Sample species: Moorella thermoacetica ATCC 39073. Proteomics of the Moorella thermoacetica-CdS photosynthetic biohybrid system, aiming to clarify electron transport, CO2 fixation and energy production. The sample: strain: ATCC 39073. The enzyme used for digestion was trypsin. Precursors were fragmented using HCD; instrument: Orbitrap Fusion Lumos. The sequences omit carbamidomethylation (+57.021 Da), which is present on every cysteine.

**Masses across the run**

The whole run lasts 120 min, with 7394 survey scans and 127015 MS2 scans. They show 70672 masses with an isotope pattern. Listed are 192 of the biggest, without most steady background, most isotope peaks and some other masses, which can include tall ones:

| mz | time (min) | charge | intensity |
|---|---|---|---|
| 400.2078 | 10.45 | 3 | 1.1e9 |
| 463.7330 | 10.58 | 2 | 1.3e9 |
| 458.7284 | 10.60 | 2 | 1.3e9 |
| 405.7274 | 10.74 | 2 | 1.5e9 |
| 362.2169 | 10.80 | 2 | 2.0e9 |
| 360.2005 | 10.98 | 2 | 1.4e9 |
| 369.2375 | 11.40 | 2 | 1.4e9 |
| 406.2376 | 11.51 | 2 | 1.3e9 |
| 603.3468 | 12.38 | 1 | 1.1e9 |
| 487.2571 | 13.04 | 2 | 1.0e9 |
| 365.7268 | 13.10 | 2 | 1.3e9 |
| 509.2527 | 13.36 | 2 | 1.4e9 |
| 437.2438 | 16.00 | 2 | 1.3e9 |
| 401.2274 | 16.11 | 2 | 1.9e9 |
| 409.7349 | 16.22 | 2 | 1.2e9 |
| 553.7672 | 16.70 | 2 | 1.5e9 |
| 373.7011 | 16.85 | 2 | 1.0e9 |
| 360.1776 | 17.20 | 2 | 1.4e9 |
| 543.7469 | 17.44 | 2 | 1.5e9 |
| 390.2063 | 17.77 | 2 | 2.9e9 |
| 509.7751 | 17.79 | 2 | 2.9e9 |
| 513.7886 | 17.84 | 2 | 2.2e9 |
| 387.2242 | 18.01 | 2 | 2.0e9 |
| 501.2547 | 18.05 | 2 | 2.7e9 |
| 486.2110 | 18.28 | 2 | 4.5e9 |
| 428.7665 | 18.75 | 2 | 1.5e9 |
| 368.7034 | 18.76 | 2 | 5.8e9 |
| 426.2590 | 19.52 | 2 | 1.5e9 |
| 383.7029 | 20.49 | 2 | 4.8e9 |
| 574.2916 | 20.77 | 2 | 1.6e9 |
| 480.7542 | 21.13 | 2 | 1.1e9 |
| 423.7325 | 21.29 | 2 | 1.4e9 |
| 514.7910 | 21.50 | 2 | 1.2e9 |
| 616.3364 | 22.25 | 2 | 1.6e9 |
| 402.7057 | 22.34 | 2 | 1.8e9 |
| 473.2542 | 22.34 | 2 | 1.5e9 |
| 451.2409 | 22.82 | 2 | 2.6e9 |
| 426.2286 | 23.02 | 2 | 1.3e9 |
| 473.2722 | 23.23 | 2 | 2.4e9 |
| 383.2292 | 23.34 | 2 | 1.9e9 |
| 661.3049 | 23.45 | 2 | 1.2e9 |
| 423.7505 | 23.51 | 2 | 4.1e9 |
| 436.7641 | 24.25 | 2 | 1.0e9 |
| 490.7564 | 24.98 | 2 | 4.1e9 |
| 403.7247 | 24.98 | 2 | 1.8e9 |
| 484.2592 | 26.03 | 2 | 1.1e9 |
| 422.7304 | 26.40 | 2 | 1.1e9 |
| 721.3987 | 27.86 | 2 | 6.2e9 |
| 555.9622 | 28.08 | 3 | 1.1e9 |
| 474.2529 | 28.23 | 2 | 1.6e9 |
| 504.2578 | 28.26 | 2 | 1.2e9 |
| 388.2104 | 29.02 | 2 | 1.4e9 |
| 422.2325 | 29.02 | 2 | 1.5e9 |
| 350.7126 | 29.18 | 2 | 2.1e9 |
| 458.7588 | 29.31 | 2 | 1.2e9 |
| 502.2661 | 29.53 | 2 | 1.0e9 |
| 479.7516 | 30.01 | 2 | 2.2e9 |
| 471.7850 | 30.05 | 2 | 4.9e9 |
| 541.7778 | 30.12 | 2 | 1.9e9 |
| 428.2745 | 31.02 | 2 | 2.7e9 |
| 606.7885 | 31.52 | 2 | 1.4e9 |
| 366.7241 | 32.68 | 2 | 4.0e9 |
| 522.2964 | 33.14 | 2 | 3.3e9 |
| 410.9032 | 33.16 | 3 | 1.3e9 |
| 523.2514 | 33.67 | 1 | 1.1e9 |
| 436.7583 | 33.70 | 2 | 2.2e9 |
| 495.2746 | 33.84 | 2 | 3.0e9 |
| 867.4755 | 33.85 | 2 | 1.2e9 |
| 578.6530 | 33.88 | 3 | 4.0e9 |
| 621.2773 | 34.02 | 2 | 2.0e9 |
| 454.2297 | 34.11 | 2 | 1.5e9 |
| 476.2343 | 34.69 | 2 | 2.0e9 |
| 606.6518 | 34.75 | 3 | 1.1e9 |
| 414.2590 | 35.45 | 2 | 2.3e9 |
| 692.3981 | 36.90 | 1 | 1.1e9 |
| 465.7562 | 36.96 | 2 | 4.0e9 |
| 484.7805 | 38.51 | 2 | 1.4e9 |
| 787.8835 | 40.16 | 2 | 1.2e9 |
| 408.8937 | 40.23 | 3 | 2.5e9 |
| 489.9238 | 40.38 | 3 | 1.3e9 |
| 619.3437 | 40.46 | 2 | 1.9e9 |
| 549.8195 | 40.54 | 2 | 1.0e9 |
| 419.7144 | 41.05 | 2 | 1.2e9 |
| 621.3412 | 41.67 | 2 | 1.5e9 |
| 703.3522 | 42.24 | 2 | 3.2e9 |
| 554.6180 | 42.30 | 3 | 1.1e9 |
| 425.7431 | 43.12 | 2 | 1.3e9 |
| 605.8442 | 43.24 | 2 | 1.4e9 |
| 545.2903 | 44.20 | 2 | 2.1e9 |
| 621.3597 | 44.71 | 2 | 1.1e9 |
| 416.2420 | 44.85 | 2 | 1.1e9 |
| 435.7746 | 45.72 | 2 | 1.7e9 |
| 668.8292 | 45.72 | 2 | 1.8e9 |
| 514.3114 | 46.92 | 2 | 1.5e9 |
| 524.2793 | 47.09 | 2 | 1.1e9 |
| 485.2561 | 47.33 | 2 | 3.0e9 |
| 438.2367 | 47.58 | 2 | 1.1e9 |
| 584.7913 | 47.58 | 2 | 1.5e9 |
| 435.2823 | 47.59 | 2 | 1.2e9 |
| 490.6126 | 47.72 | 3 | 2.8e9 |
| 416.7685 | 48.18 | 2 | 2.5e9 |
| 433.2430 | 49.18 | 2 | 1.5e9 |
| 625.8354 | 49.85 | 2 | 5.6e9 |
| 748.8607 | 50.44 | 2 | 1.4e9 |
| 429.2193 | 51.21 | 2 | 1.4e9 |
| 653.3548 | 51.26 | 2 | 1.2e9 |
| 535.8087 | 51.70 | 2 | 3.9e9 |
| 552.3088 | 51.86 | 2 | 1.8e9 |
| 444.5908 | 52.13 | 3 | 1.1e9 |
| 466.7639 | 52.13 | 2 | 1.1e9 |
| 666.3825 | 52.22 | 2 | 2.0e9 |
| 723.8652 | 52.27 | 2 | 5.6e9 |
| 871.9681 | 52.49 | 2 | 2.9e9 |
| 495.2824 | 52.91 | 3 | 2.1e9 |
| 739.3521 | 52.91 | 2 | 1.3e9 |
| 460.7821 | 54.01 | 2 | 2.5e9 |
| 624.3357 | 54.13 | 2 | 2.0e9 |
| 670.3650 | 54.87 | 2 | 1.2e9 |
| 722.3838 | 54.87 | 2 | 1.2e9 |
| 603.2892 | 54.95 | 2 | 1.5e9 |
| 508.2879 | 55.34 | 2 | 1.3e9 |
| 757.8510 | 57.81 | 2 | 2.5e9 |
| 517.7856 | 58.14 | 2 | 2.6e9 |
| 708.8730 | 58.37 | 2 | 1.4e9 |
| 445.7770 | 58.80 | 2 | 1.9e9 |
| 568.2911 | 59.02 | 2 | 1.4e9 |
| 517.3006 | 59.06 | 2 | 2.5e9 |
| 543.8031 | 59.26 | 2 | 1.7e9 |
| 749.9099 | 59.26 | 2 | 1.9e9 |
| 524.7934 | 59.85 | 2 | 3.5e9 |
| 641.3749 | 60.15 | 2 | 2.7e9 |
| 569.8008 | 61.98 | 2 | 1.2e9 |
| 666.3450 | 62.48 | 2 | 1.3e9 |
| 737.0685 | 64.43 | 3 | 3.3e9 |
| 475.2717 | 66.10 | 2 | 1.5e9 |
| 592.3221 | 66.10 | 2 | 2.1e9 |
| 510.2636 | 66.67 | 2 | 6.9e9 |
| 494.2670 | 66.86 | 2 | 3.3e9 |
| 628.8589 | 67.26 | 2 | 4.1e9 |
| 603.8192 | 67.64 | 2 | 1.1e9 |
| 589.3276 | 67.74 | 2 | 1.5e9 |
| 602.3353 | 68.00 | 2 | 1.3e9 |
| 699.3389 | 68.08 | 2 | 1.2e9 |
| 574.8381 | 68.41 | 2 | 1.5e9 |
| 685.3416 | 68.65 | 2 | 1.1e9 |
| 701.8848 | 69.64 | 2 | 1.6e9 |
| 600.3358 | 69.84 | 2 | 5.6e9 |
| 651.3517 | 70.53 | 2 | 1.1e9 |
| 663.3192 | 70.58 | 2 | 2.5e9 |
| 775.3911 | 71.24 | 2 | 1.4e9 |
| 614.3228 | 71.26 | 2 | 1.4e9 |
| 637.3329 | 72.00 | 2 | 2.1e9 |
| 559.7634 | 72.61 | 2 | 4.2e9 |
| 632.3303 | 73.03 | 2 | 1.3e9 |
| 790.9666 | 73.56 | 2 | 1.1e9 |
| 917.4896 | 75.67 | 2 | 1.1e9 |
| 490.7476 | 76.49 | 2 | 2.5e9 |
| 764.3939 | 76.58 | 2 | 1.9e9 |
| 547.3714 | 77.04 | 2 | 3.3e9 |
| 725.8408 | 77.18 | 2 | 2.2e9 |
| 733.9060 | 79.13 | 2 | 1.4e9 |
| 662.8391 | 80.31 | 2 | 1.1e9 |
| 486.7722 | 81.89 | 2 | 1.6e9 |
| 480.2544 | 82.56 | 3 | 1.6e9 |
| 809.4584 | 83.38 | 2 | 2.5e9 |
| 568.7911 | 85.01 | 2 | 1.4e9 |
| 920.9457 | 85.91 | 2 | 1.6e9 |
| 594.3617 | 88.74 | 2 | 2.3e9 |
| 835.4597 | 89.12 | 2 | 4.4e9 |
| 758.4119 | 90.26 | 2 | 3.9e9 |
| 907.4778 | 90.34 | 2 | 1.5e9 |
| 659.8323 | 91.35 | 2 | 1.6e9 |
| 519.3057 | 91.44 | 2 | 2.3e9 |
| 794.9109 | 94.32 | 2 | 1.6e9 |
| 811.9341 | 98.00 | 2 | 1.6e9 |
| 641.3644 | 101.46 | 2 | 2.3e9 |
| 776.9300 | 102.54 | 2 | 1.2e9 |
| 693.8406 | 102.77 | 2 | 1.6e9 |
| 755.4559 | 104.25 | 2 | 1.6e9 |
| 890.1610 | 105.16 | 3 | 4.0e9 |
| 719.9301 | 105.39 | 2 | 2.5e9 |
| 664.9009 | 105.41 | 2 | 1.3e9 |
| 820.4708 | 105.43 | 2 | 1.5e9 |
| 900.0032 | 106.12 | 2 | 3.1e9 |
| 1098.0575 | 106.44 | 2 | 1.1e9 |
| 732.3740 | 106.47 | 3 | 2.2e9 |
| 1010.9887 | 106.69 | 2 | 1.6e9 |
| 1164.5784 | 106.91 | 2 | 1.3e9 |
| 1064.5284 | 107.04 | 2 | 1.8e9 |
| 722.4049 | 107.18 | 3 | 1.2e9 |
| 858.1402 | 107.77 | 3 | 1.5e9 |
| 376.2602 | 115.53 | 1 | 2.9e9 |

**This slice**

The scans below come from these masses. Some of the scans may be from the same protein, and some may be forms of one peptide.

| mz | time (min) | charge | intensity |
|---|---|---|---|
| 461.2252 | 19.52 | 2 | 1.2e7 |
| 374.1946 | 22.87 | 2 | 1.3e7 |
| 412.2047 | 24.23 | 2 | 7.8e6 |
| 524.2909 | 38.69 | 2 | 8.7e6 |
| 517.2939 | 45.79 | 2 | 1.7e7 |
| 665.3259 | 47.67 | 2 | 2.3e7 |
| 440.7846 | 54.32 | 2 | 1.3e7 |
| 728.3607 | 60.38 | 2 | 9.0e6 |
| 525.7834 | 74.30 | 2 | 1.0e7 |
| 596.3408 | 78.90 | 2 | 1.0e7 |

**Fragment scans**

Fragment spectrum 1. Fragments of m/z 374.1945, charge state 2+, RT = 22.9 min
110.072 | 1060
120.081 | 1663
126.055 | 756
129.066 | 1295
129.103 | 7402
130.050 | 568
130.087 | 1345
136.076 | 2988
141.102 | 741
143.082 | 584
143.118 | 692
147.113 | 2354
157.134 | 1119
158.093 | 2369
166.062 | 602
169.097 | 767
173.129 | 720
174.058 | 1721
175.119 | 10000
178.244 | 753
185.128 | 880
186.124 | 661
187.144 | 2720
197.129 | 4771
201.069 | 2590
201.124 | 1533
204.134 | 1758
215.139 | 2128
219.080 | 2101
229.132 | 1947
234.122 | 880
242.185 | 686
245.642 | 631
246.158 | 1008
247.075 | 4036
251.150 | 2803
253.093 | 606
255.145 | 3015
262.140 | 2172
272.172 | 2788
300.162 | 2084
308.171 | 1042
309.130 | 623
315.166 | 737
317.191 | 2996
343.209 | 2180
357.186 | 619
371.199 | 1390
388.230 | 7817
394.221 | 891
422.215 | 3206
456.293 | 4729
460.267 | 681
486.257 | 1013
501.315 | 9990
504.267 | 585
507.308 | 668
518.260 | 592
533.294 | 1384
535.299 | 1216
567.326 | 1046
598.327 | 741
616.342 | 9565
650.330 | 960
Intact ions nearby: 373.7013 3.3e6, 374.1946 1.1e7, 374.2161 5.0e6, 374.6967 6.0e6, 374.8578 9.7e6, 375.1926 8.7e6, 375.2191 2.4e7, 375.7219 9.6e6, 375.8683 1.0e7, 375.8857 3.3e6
Peptide call: MDLAAAR (confidence 99%)
What each peak is:
143.08: int AA
157.13: int LA-CO
158.09: y1-NH3
175.12: y1
185.13: int LA
219.08: a2
229.13: y2-NH3
246.16: y2
247.08: b2
317.19: y3
388.23: y4
501.32: y5
598.33: y6-H2O
616.34: y6
Probable co-eluting peptide: LHGNIELAPR, charge 3, m/z 373.88; its peaks: b2 251.15, y2 272.17, b3 308.17, y3 343.21, b4 422.22, y4 456.29, b5 535.30

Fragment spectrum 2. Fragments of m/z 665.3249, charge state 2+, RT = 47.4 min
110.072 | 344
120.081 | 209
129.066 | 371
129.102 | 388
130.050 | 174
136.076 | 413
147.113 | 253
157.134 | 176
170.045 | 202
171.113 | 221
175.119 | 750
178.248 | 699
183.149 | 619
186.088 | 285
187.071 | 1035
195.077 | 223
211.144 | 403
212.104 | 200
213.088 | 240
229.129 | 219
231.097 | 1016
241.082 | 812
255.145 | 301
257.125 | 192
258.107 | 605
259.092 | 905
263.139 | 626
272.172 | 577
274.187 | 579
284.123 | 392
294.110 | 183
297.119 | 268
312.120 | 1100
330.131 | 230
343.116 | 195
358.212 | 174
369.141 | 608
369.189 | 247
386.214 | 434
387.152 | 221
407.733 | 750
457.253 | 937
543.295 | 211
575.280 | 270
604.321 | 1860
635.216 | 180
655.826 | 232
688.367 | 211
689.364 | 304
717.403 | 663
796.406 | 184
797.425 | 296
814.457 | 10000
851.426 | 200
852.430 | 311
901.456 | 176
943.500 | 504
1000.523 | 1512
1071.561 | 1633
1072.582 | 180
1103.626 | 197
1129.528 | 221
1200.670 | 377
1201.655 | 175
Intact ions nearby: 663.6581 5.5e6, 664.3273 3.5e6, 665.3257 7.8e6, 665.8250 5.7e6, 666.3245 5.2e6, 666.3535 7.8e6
Peptide call: EEAGEPLFANPR (confidence 99%)
What each peak is:
120.08: imm. F
129.07: int AG
175.12: y1
183.15: int PL-CO
186.09: int AN
187.07: int GE
211.14: int PL
212.10: int NP
231.10: a2
241.08: b2-H2O
255.15: y2-NH3
258.11: int EAG
259.09: b2
272.17: y2
284.12: int GEP
312.12: b3-H2O
330.13: b3
358.21: int PLF
369.14: b4-H2O
369.19: y3-NH3
386.21: y3
387.15: b4
407.73: y7²⁺
457.25: y4
543.30: int PLFAN
604.32: y5
717.40: y6
797.43: y7-NH3
814.46: y7
943.50: y8
1000.52: y9
1071.56: y10

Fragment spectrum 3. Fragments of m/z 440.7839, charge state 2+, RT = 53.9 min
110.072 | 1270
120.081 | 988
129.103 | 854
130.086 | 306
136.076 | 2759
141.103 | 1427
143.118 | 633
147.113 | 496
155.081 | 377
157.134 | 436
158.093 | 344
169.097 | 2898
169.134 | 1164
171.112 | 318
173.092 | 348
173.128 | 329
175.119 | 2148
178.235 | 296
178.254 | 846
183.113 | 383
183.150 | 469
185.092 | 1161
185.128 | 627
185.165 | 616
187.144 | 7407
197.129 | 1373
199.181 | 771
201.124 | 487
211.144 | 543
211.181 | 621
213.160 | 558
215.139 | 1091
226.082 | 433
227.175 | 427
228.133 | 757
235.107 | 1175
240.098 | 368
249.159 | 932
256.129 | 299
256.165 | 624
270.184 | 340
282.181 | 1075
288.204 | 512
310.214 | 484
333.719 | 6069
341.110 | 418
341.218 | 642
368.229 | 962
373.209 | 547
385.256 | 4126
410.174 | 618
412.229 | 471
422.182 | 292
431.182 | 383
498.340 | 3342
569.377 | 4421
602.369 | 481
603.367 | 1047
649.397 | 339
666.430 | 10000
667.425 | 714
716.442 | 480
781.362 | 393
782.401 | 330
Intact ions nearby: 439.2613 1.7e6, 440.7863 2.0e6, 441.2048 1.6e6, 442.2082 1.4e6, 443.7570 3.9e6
Peptide call: TIPALPLR (confidence 99%)
What each peak is:
141.10: int PA-CO
157.13: int AL-CO
158.09: y1-NH3
169.10: int PA
175.12: y1
183.15: int IP-CO
185.13: int AL
187.14: a2
197.13: b2-H2O
211.14: int IP
215.14: b2
282.18: int IPA
288.20: y2
333.72: y6²⁺
368.23: y3-NH3
385.26: y3
498.34: y4
569.38: y5
649.40: y6-NH3
666.43: y6

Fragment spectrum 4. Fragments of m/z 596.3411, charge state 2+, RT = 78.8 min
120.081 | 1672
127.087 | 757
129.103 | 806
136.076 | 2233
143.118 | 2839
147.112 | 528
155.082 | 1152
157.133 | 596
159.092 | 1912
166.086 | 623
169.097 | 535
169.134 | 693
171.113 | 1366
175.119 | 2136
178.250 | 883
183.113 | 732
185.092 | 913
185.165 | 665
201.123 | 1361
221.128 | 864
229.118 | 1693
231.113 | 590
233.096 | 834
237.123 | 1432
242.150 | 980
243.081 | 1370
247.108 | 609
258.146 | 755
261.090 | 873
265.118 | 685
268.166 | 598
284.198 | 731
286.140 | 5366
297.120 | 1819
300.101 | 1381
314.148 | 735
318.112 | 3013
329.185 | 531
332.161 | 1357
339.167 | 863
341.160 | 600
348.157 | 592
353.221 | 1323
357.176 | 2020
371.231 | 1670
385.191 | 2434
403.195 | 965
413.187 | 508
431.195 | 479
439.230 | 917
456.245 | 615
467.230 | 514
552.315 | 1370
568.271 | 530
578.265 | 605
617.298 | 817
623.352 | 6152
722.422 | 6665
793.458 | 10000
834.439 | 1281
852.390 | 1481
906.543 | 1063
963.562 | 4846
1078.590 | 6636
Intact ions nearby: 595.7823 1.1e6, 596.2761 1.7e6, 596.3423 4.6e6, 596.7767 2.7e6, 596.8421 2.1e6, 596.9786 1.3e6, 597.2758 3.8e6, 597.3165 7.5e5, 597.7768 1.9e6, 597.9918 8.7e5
Peptide call: IDGLAVALTYR (confidence 99%)
What each peak is:
136.08: imm. Y
143.12: int GL-CO
171.11: int GL
175.12: y1
201.12: a2
229.12: b2
237.12: int TY-CO
242.15: int GLA
247.11: int TY-H2O
258.15: a3
265.12: int TY
284.20: int LAV
286.14: b3
357.18: int DGLA
439.23: y3
552.32: y4
623.35: y5
722.42: y6
793.46: y7
906.54: y8
963.56: y9
1078.59: y10

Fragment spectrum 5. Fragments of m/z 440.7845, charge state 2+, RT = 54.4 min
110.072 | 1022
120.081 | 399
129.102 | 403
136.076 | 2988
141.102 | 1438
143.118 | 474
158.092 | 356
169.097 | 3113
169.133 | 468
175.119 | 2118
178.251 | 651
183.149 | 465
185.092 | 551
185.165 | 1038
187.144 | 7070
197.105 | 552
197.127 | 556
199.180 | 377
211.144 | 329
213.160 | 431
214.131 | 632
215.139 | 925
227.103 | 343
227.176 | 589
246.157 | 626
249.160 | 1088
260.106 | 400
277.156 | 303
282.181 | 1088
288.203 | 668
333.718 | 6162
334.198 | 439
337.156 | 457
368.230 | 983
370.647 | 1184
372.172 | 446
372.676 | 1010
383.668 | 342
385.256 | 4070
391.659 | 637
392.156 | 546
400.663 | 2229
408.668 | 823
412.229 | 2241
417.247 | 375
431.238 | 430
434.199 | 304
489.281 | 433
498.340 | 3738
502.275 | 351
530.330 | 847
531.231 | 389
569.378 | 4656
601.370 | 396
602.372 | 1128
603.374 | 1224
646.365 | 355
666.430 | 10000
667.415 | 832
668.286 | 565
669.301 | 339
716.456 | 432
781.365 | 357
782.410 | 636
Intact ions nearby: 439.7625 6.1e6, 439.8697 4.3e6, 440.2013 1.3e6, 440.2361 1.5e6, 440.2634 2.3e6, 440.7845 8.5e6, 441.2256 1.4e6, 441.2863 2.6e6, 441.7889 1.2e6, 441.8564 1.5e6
Same precursor as scan 3. Shared peaks include scan 3's b2, y1, y2, y3, y4, y5, y6 and y6²⁺.
Peptide call: TIPALPLR (confidence 99%)
What each peak is:
141.10: int PA-CO
158.09: y1-NH3
169.10: int PA
175.12: y1
183.15: int IP-CO
187.14: a2
197.13: b2-H2O
211.14: int IP
215.14: b2
282.18: int IPA
288.20: y2
333.72: y6²⁺
368.23: y3-NH3
385.26: y3
498.34: y4
569.38: y5
666.43: y6

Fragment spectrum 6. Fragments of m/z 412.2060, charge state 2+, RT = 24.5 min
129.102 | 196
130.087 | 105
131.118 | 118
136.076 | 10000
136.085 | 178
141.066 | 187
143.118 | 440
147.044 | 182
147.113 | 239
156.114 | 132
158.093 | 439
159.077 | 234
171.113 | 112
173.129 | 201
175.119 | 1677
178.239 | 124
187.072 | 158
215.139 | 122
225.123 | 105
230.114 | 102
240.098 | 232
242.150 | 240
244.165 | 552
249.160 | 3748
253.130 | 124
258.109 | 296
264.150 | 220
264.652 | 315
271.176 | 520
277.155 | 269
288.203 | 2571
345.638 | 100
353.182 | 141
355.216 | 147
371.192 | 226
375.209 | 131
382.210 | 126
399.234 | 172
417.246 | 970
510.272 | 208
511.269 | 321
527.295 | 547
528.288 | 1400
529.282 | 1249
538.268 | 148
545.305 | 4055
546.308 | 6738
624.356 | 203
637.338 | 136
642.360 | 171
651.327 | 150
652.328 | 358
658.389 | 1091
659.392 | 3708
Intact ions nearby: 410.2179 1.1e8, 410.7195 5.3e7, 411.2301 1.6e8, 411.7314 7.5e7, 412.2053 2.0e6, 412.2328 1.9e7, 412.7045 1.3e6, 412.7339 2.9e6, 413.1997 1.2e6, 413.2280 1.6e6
Peptide call: GEVYMPK (confidence 55%); alternatively DYVAMPK (confidence 40%)
The fragments do not clearly separate these candidates.
What each peak is for the leading candidate:
129.10: y1-H2O
130.09: y1-NH3
136.08: imm. Y
147.11: y1
159.08: a2
187.07: b2
244.17: y2
375.21: y3
538.27: y4
637.34: y5

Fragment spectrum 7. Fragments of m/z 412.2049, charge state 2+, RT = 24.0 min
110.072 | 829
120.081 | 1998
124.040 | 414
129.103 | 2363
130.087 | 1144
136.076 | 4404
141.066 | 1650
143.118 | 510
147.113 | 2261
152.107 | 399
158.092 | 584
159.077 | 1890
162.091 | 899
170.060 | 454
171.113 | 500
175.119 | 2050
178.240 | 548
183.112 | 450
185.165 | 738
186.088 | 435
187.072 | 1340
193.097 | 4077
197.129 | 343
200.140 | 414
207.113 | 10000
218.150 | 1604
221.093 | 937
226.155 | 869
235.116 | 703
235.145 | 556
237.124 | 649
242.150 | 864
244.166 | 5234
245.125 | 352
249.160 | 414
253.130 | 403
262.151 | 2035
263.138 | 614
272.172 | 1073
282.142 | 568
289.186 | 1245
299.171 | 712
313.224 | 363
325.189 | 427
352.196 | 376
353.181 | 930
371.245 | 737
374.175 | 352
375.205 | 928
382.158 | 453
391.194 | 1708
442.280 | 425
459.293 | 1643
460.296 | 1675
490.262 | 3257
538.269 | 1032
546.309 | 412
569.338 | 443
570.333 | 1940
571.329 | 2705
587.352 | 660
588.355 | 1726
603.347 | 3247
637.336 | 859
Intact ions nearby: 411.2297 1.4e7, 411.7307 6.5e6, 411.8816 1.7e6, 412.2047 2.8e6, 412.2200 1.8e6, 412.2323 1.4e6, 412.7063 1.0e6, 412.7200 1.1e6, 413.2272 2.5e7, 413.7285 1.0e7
Peptide call: GEVYMPK (confidence 99%)
What each peak is:
129.10: y1-H2O
130.09: y1-NH3
136.08: imm. Y
147.11: y1
159.08: a2
187.07: b2
226.16: y2-H2O
244.17: y2
375.21: y3
538.27: y4
637.34: y5

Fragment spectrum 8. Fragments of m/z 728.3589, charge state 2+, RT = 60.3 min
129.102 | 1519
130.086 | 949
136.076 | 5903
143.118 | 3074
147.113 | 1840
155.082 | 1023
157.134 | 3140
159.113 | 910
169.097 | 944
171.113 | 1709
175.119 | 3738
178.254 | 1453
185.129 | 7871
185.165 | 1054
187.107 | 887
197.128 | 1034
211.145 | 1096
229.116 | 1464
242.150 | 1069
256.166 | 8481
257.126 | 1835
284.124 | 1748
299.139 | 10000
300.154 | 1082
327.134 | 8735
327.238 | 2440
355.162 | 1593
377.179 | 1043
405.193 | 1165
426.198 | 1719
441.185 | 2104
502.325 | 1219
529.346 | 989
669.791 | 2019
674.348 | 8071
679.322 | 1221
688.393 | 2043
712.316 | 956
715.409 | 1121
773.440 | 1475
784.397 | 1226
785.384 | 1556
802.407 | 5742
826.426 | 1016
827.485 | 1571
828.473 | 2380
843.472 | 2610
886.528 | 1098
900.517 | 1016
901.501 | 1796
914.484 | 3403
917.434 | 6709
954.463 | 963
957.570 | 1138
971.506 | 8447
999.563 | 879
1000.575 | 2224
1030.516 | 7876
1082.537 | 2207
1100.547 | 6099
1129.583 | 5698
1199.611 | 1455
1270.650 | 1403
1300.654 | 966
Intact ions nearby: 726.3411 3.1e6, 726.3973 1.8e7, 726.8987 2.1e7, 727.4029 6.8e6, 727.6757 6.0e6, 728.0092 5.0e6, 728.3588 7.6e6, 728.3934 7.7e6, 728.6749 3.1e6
Peptide call: YYVLDQPSISDR (confidence 99%)
What each peak is:
136.08: imm. Y
175.12: y1
299.14: a2
327.13: b2
377.18: y3
674.35: y6
784.40: y7-H2O
785.38: y7-NH3
802.41: y7
917.43: y8
1030.52: y9
1129.58: y10
Probable co-eluting peptide: LAAVEGPEGEELLK, charge 2, m/z 727.89; its peaks: y1 147.11, b2 185.13, b3 256.17, y4 502.33, y6 688.39, y8 914.48, y9 971.51, y10 1100.55, y11 1199.61, y12 1270.65

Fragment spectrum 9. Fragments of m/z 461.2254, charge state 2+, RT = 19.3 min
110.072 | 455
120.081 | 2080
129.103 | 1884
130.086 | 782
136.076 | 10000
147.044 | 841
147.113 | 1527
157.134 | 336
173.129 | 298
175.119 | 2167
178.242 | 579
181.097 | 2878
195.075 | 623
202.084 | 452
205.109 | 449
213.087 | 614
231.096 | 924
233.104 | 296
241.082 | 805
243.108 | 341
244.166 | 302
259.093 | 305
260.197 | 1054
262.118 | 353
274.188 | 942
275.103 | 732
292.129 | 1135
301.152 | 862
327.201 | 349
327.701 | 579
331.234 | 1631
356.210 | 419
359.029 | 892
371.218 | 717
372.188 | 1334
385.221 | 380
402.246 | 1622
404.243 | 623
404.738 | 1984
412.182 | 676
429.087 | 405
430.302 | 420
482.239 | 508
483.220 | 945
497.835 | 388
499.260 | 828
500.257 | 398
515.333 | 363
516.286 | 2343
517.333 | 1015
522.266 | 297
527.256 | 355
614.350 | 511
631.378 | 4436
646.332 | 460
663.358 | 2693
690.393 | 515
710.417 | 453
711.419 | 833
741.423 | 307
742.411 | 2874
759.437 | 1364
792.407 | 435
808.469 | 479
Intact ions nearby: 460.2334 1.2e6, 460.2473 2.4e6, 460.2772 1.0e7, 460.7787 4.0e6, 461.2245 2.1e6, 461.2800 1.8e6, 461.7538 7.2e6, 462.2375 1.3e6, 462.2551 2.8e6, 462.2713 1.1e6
Peptide call: EEFNQVR (confidence 99%)
What each peak is:
120.08: imm. F
175.12: y1
231.10: a2
241.08: b2-H2O
259.09: b2
274.19: y2
385.22: y3-NH3
402.25: y3
499.26: y4-NH3
516.29: y4
646.33: y5-NH3
663.36: y5
792.41: y6
Probable co-eluting peptide: YQNSVALK, charge 2, m/z 461.75; its peaks: y1 147.11, y2 260.20, b2 292.13, y3 331.23, y4 430.30, y5 517.33, y6 631.38, y7 759.44

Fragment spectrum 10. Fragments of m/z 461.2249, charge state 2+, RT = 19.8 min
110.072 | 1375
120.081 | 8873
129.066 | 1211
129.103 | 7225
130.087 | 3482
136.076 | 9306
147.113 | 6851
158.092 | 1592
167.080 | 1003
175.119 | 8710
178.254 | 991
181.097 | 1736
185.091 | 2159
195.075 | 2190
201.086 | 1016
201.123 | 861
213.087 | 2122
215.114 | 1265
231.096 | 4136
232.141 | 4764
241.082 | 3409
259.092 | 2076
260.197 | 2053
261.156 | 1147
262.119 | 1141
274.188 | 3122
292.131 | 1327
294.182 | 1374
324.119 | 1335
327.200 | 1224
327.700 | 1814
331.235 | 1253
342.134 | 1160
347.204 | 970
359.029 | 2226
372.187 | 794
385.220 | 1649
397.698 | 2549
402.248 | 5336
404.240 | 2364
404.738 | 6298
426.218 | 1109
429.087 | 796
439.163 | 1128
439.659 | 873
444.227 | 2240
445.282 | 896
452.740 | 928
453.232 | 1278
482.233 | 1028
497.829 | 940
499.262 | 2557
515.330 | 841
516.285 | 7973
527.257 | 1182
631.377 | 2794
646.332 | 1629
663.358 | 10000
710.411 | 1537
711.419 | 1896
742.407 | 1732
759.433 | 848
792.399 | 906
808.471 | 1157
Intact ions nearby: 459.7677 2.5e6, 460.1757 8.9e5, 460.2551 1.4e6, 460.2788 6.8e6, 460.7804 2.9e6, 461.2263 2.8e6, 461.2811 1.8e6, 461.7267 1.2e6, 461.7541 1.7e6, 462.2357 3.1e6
Same precursor as scan 9 and at about the same time. The peaks in common include scan 9's b2, y1, y2, y3, y4, y5 and y6.
Peptide call: EEFNQVR (confidence 99%)
What each peak is:
120.08: imm. F
158.09: y1-NH3
175.12: y1
231.10: a2
241.08: b2-H2O
259.09: b2
274.19: y2
385.22: y3-NH3
402.25: y3
499.26: y4-NH3
516.29: y4
646.33: y5-NH3
663.36: y5
792.40: y6

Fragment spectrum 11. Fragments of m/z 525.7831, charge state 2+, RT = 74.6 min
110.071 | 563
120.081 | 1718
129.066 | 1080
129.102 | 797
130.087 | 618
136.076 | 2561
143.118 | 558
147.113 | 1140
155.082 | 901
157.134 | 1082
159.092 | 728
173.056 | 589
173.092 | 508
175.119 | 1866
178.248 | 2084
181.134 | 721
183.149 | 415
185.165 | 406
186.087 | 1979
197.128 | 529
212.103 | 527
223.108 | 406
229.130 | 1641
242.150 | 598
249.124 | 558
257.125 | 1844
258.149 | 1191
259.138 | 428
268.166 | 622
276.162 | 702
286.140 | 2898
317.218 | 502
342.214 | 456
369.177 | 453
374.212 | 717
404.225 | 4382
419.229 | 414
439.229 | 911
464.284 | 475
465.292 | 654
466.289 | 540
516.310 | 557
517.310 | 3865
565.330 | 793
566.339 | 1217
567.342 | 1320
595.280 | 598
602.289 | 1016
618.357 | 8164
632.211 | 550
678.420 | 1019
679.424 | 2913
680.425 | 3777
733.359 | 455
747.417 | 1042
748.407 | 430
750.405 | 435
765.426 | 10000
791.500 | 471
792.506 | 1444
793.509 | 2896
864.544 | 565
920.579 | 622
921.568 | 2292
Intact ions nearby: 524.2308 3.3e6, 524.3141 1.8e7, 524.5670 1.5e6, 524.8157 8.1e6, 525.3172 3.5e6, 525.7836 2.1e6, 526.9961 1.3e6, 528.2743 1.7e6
Peptide call: DGLFTLGATR (confidence 99%)
What each peak is:
120.08: imm. F
155.08: int AT-H2O
173.06: b2
173.09: int AT
175.12: y1
242.15: int LGA
249.12: int FT
259.14: y2-NH3
286.14: b3
374.21: y7-H2O²⁺
404.23: y4
419.23: int GLFT
517.31: y5
618.36: y6
747.42: y7-H2O
765.43: y7
Probable co-eluting peptide: GAGAILTFGIK, charge 2, m/z 524.31; its peaks: b2 129.07, y1 147.11, b3 186.09, b4 257.13, y3 317.22, y4 464.28, y6 678.42, y7 791.50

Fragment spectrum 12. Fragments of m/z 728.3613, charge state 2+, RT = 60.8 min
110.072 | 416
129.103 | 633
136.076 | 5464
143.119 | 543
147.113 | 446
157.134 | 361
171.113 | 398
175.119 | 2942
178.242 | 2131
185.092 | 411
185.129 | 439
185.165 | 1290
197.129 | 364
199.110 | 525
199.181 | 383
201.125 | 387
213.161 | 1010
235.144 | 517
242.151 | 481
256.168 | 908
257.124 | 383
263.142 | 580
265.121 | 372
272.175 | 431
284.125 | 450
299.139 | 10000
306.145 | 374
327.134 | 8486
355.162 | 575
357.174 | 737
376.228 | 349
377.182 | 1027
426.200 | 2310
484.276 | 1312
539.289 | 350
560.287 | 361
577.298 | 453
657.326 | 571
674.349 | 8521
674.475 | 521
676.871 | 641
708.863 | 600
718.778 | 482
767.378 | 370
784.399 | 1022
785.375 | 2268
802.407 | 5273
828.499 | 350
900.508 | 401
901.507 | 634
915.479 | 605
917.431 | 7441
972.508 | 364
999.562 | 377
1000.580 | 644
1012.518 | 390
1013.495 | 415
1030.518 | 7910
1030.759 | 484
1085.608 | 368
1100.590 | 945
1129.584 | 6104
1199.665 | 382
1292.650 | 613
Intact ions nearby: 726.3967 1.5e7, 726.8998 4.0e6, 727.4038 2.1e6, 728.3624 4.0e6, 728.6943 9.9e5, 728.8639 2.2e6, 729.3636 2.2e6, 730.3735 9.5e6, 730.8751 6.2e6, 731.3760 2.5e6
Same precursor as scan 8. Shared peaks include scan 8's b2, y1, y3, y6, y7, y8, y9 and y10.
Peptide call: YYVLDQPSISDR (confidence 99%)
What each peak is:
136.08: imm. Y
175.12: y1
185.09: int PS
185.17: int VL-CO
201.13: int SI
213.16: int VL
235.14: int YV-CO
263.14: int YV
299.14: a2
327.13: b2
377.18: y3
426.20: b3
539.29: b4
577.30: y5
657.33: y6-NH3
674.35: y6
784.40: y7-H2O
785.38: y7-NH3
802.41: y7
917.43: y8
1012.52: y9-H2O
1013.50: y9-NH3
1030.52: y9
1129.58: y10
1292.65: y11

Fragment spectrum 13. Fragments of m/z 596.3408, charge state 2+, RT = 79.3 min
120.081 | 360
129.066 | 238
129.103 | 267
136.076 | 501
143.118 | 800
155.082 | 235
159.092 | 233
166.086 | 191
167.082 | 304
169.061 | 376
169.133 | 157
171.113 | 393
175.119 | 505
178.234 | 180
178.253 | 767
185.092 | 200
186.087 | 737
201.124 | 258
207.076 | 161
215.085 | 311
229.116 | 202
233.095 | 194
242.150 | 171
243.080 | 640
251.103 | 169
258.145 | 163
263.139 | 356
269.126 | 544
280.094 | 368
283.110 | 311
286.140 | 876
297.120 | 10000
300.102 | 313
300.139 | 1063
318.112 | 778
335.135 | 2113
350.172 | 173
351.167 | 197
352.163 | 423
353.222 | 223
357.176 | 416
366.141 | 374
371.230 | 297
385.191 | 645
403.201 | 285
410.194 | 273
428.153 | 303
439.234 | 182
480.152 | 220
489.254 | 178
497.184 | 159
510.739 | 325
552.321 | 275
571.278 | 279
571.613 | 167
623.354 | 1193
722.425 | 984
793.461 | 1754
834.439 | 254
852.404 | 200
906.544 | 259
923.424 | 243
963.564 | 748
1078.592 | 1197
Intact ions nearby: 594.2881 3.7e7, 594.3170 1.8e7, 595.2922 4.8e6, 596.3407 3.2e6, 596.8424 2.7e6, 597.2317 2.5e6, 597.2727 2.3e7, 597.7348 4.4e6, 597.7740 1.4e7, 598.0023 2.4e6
The same precursor as scan 4 and at about the same time. The peaks in common include that scan's y3, y4, y5, y6, y7, y8, y9 and y10.
Peptide call: IDGLAVALTYR (confidence 99%)
What each peak is:
136.08: imm. Y
175.12: y1
201.12: a2
229.12: b2
242.15: int GLA
258.15: a3
286.14: b3
357.18: int DGLA
439.23: y3
552.32: y4
623.35: y5
722.43: y6
793.46: y7
906.54: y8
963.56: y9
1078.59: y10

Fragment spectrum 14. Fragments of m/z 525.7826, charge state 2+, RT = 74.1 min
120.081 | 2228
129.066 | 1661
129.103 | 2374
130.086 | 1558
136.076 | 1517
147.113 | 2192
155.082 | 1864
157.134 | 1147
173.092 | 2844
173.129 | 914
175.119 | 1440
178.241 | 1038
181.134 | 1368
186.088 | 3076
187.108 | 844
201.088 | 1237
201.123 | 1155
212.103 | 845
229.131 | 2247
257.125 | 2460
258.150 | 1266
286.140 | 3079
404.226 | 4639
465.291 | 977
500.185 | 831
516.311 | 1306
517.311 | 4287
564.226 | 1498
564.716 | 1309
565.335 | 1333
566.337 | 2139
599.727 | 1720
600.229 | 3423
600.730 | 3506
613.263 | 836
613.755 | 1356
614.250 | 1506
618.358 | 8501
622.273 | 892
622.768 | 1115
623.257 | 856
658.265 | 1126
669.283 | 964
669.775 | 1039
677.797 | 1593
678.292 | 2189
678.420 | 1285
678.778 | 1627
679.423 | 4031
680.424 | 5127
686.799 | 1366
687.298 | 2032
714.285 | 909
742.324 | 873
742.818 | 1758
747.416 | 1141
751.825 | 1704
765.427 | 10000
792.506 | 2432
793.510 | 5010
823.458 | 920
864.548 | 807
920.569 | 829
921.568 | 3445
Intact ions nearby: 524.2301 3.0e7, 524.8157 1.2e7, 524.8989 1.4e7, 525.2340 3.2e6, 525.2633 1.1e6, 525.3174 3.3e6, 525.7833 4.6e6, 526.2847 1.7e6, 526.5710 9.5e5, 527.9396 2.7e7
The same precursor as scan 11 and at about the same time. Recurring here: scan 11's b3, y1, y4, y5, y6 and y7.
Peptide call: DGLFTLGATR (confidence 99%)
What each peak is:
120.08: imm. F
175.12: y1
286.14: b3
404.23: y4
517.31: y5
618.36: y6
747.42: y7-H2O
765.43: y7
Probable co-eluting peptide: GAGAILTFGIK, charge 2, m/z 524.31; its peaks: b2 129.07, y1 147.11, b3 186.09, b4 257.13, y5 565.34, y6 678.42

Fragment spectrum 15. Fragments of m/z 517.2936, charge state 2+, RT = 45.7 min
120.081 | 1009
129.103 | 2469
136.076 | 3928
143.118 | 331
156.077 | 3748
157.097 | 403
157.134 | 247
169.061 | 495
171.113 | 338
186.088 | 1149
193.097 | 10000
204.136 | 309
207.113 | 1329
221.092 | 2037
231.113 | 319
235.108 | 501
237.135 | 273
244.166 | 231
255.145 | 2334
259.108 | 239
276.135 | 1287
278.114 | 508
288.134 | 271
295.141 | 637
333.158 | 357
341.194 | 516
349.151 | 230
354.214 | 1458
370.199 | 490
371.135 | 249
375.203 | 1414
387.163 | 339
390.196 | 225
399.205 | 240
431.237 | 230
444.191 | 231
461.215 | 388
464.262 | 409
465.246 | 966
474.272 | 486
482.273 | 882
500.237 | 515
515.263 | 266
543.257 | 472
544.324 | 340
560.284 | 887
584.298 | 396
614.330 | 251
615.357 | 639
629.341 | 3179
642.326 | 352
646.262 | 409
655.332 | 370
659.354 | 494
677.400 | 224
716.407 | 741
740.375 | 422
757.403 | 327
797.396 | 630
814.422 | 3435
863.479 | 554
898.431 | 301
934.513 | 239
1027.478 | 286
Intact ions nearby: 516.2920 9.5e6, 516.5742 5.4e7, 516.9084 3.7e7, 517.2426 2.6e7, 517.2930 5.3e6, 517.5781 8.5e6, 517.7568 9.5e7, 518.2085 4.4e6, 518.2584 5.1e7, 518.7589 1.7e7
Peptide call: VAFTALNAAR (confidence 90%)
What each peak is:
120.08: imm. F
143.12: a2
171.11: b2
431.24: y4
544.32: y5
615.36: y6
716.41: y7
863.48: y8
934.51: y9

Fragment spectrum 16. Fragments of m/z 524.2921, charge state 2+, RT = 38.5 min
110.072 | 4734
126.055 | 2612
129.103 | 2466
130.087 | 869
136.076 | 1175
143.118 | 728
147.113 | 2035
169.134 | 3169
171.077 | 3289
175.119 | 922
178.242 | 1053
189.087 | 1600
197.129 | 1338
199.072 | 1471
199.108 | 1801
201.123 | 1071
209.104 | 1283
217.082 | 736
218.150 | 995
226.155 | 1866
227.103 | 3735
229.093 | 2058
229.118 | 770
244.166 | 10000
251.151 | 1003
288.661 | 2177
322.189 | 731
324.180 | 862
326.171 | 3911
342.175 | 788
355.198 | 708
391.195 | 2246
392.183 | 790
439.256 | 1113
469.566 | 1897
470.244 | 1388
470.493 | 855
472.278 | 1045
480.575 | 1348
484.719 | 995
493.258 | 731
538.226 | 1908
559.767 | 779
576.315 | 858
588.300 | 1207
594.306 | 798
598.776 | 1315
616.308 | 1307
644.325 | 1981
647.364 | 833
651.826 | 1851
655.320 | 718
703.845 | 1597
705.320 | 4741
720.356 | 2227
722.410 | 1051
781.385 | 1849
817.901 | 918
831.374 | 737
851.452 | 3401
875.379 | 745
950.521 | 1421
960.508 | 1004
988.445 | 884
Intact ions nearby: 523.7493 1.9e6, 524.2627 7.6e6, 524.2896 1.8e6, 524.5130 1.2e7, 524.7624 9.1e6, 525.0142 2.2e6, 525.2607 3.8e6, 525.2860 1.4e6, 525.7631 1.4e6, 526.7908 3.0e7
Peptide call: PVEYVIEAK (confidence 99%)
What each peak is:
129.10: y1-H2O
130.09: y1-NH3
136.08: imm. Y
147.11: y1
169.13: a2
197.13: b2
201.12: y2-NH3
218.15: y2
326.17: b3
588.30: b5
722.41: y6
851.45: y7
950.52: y8

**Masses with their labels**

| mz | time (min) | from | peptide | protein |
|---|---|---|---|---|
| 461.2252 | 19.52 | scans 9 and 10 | EEFNQVR | ligA |
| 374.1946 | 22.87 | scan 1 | MDLAAAR | ligA |
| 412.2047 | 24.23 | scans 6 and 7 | GEVYMPK | ligA |
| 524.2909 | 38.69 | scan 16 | PVEYVIEAK | ligA |
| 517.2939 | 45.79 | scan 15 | VAFTALNAAR | ligA |
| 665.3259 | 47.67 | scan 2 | EEAGEPLFANPR | ligA |
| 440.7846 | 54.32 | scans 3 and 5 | TIPALPLR | ligA |
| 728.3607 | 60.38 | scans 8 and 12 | YYVLDQPSISDR | ligA |
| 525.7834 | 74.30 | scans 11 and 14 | DGLFTLGATR | ligA |
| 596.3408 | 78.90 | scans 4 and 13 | IDGLAVALTYR | ligA |

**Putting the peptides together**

- Scans 1, 2, 3, 4, 5, 7, 8, 9, 10, 11, 12, 13, 14, 15 and 16: 10 peptides of DNA ligase (ligA, Q2RGY0). These scans cover residues 1-7, 24-35, 70-76, 107-136, 151-158 and 170-198 of its 666 residues. Scan 6 may belong here too.